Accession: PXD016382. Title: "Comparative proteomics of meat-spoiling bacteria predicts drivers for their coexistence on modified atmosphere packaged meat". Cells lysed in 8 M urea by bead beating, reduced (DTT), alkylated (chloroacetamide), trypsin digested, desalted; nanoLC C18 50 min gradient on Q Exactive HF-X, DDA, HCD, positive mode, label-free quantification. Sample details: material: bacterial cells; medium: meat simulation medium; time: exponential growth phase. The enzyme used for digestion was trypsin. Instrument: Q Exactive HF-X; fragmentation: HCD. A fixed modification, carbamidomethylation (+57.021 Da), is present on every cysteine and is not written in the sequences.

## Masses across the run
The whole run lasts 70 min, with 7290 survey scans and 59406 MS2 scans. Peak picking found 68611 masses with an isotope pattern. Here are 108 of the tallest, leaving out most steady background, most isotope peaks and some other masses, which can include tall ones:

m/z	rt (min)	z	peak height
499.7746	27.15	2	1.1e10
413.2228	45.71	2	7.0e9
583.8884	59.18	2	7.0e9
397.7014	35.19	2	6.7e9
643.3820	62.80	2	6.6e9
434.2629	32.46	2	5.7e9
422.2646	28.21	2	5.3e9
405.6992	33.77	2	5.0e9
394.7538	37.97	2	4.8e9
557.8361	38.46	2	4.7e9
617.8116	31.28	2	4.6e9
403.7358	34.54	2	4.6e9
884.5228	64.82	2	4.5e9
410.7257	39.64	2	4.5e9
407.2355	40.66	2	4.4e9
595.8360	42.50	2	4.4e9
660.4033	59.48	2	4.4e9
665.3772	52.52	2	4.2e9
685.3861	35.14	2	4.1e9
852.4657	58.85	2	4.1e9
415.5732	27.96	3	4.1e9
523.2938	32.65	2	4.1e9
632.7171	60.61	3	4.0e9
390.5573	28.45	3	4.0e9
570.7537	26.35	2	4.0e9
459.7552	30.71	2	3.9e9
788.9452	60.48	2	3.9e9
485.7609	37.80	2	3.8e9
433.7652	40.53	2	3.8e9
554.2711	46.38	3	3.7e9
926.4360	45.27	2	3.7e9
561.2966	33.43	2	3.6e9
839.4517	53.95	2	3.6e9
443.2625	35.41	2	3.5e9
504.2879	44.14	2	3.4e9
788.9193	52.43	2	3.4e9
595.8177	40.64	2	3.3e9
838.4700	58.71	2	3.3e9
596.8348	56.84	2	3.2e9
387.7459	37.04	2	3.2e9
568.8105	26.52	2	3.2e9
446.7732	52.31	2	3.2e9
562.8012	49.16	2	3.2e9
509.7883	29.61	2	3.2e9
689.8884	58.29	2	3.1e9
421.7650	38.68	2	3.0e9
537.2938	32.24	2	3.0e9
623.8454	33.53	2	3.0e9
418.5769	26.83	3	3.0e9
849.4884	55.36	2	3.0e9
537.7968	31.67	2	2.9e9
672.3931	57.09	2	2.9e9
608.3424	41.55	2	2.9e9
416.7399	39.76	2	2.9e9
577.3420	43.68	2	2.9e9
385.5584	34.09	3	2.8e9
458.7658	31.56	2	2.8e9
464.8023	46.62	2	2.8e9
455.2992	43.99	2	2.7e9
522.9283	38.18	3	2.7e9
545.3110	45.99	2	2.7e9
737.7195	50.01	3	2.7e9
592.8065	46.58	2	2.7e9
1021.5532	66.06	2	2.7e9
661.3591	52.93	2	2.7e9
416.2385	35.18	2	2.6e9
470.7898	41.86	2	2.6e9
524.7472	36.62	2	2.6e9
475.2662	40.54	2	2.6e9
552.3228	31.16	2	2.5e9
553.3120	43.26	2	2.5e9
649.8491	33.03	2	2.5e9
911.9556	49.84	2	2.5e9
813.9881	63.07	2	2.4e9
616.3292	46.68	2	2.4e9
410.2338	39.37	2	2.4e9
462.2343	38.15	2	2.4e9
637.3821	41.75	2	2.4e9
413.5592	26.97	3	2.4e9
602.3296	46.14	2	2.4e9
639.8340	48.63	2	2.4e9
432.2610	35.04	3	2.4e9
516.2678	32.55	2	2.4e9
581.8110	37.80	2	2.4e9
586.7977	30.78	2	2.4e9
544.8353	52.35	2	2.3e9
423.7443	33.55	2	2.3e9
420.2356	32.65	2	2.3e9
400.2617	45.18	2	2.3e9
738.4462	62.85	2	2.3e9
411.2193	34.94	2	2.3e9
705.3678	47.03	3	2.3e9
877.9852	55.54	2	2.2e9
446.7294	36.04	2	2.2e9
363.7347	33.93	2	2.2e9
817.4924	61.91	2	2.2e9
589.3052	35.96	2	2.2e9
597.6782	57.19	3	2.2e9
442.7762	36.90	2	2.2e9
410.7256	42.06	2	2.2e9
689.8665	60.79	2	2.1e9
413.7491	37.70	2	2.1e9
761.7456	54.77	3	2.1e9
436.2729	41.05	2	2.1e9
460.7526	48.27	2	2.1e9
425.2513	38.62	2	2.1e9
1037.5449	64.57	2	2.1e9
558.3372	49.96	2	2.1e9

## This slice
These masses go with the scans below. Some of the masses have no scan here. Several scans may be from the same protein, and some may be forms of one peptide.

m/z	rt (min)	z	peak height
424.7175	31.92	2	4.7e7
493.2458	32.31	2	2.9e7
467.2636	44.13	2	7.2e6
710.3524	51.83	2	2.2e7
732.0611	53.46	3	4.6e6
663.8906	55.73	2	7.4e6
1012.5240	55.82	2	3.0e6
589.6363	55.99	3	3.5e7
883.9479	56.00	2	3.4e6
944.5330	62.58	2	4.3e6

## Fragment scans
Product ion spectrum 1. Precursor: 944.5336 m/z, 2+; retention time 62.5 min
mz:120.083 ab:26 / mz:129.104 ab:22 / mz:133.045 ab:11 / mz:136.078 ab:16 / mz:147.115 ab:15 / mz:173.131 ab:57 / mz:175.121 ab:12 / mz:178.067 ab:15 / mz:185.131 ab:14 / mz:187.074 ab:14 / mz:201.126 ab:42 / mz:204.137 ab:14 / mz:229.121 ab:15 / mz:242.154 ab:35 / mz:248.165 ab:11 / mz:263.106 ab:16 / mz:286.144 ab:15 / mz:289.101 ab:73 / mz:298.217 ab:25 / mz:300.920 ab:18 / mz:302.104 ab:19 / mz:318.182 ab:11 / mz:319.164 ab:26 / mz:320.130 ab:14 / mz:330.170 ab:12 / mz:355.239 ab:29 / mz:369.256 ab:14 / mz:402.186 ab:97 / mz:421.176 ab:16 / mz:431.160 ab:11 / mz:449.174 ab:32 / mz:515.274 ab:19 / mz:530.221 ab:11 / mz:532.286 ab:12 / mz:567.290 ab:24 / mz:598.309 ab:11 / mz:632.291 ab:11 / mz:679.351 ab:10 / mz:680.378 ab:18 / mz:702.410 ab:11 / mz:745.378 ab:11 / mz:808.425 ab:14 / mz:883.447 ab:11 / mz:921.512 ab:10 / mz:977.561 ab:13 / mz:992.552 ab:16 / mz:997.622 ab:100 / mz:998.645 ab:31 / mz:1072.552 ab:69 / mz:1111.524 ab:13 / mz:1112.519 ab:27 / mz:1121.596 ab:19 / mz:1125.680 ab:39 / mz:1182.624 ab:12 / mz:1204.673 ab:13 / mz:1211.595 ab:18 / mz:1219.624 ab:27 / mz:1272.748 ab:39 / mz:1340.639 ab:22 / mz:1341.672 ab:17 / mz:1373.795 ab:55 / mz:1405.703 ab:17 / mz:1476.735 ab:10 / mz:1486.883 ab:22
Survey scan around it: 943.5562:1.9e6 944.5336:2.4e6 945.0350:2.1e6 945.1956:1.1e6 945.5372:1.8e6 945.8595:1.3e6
Best match: CQLLTFQPLATEVLVR (confidence 90%)
Source protein: DNA polymerase III clamp loader delta' subunit (holB, A0A2X0Q3U7)
Fragment ions:
120.083 → immonium F
133.045 → a1
175.121 → y1
289.101 → b2
330.170 → internal-TEV
355.239 → internal-QLL
402.186 → b3
515.274 → b4
598.309 → b5-H2O
745.378 → b6-H2O
997.622 → y9
1125.680 → y10
1272.748 → y11
1373.795 → y12
1486.883 → y13

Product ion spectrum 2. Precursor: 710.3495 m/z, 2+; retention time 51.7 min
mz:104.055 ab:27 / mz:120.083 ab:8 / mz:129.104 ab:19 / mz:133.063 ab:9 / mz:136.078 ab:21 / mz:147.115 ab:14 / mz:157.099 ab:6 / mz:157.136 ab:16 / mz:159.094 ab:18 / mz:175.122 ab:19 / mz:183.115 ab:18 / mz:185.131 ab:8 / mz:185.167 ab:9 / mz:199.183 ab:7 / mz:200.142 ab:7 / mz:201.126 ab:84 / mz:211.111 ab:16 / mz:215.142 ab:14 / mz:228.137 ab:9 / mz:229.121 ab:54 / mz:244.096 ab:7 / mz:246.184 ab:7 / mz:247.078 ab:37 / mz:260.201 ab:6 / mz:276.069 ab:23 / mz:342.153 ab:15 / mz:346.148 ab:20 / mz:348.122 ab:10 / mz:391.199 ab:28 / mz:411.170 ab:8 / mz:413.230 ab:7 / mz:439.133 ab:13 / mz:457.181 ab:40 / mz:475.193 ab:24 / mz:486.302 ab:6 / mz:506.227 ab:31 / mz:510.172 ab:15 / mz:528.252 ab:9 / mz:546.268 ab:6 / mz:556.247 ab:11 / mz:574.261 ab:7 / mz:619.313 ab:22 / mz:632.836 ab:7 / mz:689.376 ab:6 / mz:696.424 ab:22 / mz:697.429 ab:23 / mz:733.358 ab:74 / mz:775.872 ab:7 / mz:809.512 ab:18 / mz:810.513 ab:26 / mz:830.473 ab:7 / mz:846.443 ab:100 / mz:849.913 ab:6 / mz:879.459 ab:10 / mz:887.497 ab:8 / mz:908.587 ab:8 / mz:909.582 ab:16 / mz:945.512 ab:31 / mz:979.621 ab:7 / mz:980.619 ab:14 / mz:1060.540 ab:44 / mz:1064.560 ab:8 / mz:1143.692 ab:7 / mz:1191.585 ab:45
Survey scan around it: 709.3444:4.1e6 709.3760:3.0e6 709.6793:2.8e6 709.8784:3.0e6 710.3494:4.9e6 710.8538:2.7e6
Best match: EVMDVLNIDSER (confidence 90%)
Source protein: Nitroreductase family protein (ydgI, A0A1D2KAH3)
Fragment ions:
104.055 → immonium M
175.122 → y1
200.142 → internal-LN-CO
201.126 → a2
211.111 → b2-H2O
228.137 → internal-LN
229.121 → b2
247.078 → internal-MD
342.153 → b3-H2O
346.148 → internal-VMD
391.199 → y3
457.181 → b4-H2O
475.193 → b4
506.227 → y4
546.268 → a5
556.247 → b5-H2O
574.261 → b5
619.313 → y5
733.358 → y6
846.443 → y7
945.512 → y8
1060.540 → y9
1191.585 → y10

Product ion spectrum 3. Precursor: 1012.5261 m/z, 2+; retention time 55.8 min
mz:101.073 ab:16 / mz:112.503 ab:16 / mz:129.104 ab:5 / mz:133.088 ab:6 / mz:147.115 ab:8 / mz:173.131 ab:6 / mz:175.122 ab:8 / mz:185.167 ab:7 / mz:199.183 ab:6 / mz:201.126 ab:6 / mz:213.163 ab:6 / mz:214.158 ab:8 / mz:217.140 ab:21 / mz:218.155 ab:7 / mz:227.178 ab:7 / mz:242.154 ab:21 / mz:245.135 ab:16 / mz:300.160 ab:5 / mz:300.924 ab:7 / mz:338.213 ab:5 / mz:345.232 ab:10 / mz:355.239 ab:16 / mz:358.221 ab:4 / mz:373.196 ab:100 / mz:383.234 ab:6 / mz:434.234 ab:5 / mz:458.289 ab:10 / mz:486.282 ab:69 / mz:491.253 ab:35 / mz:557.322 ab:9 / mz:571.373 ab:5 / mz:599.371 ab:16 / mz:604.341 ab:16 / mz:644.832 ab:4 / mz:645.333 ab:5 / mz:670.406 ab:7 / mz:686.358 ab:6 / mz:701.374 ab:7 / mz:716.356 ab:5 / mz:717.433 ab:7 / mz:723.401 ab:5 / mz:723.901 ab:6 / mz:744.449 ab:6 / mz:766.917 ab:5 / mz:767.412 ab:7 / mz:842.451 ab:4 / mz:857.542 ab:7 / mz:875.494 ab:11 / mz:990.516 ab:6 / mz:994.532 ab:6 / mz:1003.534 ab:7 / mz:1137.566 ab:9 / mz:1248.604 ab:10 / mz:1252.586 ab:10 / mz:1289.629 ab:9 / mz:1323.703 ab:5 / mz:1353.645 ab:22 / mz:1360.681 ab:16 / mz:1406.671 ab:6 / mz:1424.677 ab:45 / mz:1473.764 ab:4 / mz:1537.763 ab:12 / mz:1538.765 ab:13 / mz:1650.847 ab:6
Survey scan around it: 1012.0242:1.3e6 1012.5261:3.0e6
Best match: MIQLIATDM(+15.99)DGTLLGSEAK isolated at M+1 (confidence 99%)
Source protein: Cof-type HAD-IIB family hydrolase (CNY62_03875, A0A1D2L2V6)
Fragment ions:
101.073 → immonium Q
129.104 → y1-H2O
147.115 → y1
199.183 → internal-LI-CO
201.126 → y2-NH3
214.158 → internal-IQ-CO
217.140 → a2
218.155 → y2
227.178 → internal-LI
242.154 → internal-IQ
245.135 → b2
355.239 → internal-IQL
373.196 → b3
434.234 → y4
458.289 → a4
486.282 → b4
491.253 → y5
571.373 → a5
599.371 → b5
604.341 → y6
670.406 → b6
875.494 → y9
990.516 → y10
1137.566 → y11
1252.586 → y12
1353.645 → y13
1360.681 → y14-CH4SO
1406.671 → y14-H2O
1424.677 → y14
1473.764 → y15-CH4SO
1537.763 → y15
1538.765 → y15 isotope
1650.847 → y16

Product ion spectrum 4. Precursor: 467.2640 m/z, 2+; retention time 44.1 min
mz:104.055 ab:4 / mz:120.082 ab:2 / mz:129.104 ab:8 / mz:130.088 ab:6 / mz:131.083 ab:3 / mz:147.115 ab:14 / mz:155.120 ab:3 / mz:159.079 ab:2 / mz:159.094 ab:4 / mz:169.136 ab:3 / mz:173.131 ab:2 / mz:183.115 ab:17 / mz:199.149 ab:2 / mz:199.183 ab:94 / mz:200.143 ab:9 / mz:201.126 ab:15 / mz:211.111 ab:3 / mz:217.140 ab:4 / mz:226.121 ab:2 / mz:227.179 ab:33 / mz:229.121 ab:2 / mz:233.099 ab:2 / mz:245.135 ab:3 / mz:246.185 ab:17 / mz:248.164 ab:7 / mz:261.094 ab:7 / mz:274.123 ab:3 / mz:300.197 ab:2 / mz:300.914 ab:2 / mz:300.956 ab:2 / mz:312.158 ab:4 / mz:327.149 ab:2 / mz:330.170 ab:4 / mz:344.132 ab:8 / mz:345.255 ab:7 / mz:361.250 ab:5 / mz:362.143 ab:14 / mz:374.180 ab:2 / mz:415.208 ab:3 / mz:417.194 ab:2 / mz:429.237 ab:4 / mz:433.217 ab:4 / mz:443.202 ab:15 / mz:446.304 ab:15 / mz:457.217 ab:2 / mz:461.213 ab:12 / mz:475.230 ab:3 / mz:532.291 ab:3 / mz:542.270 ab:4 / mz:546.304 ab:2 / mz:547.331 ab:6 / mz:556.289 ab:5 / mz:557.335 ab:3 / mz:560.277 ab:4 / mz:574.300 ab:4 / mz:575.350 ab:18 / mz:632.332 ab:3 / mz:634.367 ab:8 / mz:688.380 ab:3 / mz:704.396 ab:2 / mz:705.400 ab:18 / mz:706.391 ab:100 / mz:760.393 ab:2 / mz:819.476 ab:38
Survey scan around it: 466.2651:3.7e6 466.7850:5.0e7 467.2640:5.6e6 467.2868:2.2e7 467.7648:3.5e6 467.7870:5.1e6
Best match: EVASWLTK (confidence 99%)
Source protein: DNA polymerase III clamp loader delta' subunit (holB, A0A2X0Q3U7)
Fragment ions:
129.104 → y1-H2O
130.088 → y1-NH3
147.115 → y1
159.094 → immonium W
201.126 → a2
211.111 → b2-H2O
229.121 → b2
248.164 → y2
361.250 → y3
547.331 → y4
634.367 → y5
688.380 → y6-NH3
705.400 → y6

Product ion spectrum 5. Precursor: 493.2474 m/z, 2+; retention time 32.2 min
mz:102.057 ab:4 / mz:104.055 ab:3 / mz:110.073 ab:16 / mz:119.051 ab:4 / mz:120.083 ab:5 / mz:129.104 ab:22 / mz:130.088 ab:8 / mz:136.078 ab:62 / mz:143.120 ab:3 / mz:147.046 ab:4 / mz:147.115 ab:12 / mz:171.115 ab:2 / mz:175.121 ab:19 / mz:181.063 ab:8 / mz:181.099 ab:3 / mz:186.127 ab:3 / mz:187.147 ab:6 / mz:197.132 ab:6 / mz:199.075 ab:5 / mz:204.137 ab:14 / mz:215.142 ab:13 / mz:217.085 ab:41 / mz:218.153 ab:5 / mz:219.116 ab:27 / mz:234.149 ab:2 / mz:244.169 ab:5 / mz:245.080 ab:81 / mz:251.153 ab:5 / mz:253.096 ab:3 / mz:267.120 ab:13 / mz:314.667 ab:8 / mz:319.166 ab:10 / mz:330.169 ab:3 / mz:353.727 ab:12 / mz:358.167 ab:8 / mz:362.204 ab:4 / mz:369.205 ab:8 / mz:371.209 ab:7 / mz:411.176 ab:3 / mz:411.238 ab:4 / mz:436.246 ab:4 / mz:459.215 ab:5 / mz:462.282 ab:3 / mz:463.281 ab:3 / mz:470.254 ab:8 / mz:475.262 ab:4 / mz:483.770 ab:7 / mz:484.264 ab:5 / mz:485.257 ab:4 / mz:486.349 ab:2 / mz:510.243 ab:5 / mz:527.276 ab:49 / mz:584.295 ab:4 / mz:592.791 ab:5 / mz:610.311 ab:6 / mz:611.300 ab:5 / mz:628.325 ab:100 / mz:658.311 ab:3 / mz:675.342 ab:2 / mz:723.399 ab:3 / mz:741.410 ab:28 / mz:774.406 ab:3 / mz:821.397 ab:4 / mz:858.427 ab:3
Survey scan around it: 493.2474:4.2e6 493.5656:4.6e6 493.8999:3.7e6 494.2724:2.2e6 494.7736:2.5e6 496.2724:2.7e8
Best match: unassigned

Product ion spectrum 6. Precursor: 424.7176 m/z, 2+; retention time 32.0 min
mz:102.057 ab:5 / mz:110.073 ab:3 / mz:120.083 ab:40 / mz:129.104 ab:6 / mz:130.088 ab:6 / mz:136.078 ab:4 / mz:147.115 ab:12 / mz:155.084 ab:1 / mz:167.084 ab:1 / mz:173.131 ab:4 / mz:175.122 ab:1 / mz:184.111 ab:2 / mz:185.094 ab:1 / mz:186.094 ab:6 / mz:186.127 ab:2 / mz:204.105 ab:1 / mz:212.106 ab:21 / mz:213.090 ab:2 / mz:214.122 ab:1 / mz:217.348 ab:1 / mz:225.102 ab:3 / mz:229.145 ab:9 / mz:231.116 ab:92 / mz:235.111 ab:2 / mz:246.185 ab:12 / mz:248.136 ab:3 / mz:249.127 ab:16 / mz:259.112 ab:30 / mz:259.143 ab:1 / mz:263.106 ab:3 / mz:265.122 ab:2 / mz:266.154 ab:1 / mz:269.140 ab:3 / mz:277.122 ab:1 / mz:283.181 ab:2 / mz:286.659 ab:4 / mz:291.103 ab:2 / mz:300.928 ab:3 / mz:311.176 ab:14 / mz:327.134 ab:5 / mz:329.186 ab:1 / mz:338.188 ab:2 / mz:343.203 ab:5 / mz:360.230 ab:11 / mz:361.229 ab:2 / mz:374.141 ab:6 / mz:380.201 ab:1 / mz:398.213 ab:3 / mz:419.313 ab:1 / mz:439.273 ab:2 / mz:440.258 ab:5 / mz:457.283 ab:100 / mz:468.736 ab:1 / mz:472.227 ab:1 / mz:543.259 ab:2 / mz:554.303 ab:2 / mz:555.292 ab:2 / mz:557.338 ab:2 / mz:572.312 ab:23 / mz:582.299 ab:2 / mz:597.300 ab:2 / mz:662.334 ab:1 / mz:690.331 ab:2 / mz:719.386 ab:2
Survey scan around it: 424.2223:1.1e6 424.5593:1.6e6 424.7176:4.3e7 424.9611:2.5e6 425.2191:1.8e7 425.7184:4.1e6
Best match: EFDPNVK (confidence 99%)
Source protein: Nitroreductase family protein (ydgI, A0A1D2KAH3)
Fragment ions:
102.057 → a1
120.083 → immonium F
129.104 → y1-H2O
130.088 → y1-NH3
147.115 → y1
184.111 → internal-PN-CO
185.094 → internal-DP-CO
186.127 → internal-NV-CO
212.106 → internal-PN
213.090 → internal-DP
214.122 → internal-NV
229.145 → y4 2+
235.111 → internal-FD-CO
246.185 → y2
249.127 → a2
259.112 → b2-H2O
263.106 → internal-FD
277.122 → b2
286.659 → y5 2+
311.176 → internal-PNV
327.134 → internal-DPN
343.203 → y3-NH3
360.230 → y3
374.141 → b3-H2O
439.273 → y4-H2O
440.258 → y4-NH3
457.283 → y4
554.303 → y5-H2O
572.312 → y5
719.386 → y6

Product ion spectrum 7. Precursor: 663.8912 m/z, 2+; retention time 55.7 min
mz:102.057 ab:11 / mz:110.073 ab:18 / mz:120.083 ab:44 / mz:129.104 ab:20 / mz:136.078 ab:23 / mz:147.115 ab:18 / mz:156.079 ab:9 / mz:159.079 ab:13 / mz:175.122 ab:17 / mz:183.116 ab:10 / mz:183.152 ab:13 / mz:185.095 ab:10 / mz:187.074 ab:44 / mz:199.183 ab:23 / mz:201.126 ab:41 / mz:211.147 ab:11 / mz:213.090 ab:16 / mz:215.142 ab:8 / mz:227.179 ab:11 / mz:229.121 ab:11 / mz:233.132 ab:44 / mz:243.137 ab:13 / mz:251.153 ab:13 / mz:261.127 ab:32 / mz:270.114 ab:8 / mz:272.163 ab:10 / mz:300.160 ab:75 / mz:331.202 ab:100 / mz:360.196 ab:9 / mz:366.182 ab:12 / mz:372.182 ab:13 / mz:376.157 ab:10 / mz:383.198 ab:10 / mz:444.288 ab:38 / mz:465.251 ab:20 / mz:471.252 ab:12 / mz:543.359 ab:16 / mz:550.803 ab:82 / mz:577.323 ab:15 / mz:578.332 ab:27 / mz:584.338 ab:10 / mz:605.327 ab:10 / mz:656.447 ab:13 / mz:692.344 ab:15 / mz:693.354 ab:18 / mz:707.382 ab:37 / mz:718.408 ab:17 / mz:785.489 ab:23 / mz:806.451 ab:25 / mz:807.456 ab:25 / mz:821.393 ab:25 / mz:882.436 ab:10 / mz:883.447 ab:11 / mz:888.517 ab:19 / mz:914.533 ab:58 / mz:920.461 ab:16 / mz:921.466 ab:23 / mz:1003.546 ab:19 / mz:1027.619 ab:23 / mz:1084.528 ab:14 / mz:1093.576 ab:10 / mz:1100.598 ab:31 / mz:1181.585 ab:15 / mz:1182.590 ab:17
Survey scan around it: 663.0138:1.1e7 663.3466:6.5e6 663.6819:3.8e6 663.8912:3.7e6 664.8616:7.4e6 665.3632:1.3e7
Best match: GELIEEIVLPSK (confidence 99%)
Source protein: Cof-type HAD-IIB family hydrolase (CNY62_03875, A0A1D2L2V6)
Fragment ions:
102.057 → immonium E
129.104 → y1-H2O
147.115 → y1
159.079 → a2
187.074 → b2
272.163 → a3
300.160 → b3
331.202 → y3
372.182 → internal-IEE
444.288 → y4
471.252 → internal-EEIV
543.359 → y5
656.447 → y6
785.489 → y7
914.533 → y8
1027.619 → y9
Probably co-isolated: EVPDGLIDELTK, charge 2, m/z 664.86; its peaks: b2 229.121, y5 605.327, y6 718.408, y8 888.517, y9 1003.546, y10 1100.598

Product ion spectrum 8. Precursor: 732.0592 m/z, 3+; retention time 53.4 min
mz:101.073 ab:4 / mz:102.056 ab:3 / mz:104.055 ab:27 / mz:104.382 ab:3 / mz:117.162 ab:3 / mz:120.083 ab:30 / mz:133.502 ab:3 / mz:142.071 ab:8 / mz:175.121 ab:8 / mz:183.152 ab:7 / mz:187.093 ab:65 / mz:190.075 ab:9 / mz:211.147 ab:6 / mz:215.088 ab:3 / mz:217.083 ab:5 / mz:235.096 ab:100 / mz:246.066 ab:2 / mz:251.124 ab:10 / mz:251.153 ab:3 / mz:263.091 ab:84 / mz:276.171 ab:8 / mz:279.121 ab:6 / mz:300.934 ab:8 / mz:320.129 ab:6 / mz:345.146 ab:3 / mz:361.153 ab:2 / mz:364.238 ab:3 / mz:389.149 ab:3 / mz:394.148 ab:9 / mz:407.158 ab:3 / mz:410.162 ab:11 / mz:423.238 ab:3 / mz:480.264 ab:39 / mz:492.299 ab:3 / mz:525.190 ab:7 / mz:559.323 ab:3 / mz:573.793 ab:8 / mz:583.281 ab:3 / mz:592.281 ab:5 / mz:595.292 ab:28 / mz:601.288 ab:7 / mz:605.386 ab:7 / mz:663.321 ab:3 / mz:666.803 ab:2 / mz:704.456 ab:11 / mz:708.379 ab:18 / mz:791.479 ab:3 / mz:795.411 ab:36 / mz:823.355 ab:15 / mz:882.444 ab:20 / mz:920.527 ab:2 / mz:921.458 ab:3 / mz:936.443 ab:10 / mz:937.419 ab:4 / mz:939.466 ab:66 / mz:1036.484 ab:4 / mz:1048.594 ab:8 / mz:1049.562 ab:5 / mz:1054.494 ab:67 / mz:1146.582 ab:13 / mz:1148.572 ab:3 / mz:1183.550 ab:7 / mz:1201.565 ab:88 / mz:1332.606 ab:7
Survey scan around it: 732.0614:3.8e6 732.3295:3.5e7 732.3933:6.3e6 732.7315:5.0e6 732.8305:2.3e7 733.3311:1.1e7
Best match: LHLQLVSEQPLICMQQEK (confidence 90%)
Source protein: DNA polymerase III clamp loader delta' subunit (holB, A0A2X0Q3U7)
Fragment ions:
101.073 → immonium Q
102.056 → immonium E
104.055 → immonium M
251.153 → b2
364.238 → b3
492.299 → b4
573.793 → y9 2+
605.386 → b5
663.321 → y5
704.456 → b6
823.355 → y6
920.527 → b8
936.443 → y7
1048.594 → b9
1146.582 → y9
Probably co-isolated: MMFDGSSIDGFTR, charge 2, m/z 732.33; its peaks: y1 175.121, b2 263.091, y2 276.171, b3 410.162, y3 423.238, y4 480.264, b4 525.190, y5 595.292, y6 708.379, y7 795.411, y8 882.444, y9 939.466, y10 1054.494, y11 1201.565, y12 1332.606

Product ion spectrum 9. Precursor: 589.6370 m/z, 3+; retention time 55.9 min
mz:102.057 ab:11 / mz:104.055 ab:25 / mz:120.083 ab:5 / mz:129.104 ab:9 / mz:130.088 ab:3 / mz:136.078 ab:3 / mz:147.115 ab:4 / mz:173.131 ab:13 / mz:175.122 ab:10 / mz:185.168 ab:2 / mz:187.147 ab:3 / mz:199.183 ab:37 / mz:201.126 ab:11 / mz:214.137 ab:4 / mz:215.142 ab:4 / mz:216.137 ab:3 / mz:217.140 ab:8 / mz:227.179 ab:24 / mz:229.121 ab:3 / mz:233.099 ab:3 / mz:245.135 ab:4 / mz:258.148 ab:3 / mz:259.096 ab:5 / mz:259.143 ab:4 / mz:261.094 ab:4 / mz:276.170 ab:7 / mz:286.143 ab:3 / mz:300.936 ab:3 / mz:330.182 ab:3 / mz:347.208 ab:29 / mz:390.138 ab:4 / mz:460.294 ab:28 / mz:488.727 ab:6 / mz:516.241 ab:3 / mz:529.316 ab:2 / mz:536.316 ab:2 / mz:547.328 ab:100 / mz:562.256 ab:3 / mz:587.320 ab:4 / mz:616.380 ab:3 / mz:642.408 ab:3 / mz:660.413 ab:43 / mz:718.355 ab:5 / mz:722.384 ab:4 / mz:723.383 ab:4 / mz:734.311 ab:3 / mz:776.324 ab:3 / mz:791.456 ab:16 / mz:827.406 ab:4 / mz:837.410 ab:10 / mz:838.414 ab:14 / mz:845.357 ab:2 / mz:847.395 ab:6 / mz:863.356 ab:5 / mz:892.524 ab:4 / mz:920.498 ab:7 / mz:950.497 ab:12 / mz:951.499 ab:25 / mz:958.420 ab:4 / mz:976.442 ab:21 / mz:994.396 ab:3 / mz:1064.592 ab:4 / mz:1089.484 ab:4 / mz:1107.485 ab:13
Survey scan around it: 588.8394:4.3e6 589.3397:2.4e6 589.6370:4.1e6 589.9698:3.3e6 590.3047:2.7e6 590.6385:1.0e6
Best match: ISKEEMEEMLSLATR (confidence 99%)
Source protein: Nitroreductase family protein (ydgI, A0A1D2KAH3)
Fragment ions:
102.057 → immonium E
104.055 → immonium M
173.131 → a2
175.122 → y1
201.126 → b2
216.137 → internal-SK
217.140 → internal-ML-CO
233.099 → internal-EM-CO
245.135 → internal-ML
258.148 → internal-KE
259.096 → internal-EE
259.143 → y2-NH3
261.094 → internal-EM
276.170 → y2
330.182 → y3-NH3
347.208 → y3
390.138 → internal-EEM
460.294 → y4
488.727 → b8 2+
529.316 → y5-H2O
547.328 → y5
642.408 → y6-H2O
660.413 → y6
718.355 → b6
791.456 → y7
827.406 → y14 2+
847.395 → b7
920.498 → y8
976.442 → b8
1089.484 → b9-H2O
1107.485 → b9
Probably co-isolated: LLIDADFIEK, charge 2, m/z 588.84; its peaks: y1 147.115, b2 227.179, y4 536.316, y6 722.384, y7 837.410, y8 950.497

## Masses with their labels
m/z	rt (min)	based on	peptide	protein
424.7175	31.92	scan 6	EFDPNVK	ydgI
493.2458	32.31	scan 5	unassigned	-
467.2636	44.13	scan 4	EVASWLTK	holB
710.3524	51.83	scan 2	EVMDVLNIDSER	ydgI
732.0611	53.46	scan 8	LHLQLVSEQPLICMQQEK	holB
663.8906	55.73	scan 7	GELIEEIVLPSK	Cof-type HAD-IIB family hydrolase (A0A1D2L2V6)
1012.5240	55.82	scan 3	MIQLIATDM(+15.99)DGTLLGSEAK isolated at M+1	Cof-type HAD-IIB family hydrolase (A0A1D2L2V6)
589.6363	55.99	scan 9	ISKEEMEEMLSLATR	ydgI
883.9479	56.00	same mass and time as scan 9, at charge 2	ISKEEMEEMLSLATR	ydgI
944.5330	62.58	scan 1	CQLLTFQPLATEVLVR	holB

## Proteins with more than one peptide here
- Scans 1, 4 and 8: 3 peptides of DNA polymerase III clamp loader delta' subunit (holB, A0A2X0Q3U7). These scans cover residues 43-50, 162-177 and 265-282 of its 332 residues.
- Scans 2, 6 and 9: 3 peptides of Nitroreductase family protein (ydgI, A0A1D2KAH3). These scans cover residues 19-40 and 167-178 of its 218 residues.
- Scans 3 and 7: 2 peptides of Cof-type HAD-IIB family hydrolase (CNY62_03875, A0A1D2L2V6). These scans cover residues 1-19 and 76-87 of its 290 residues.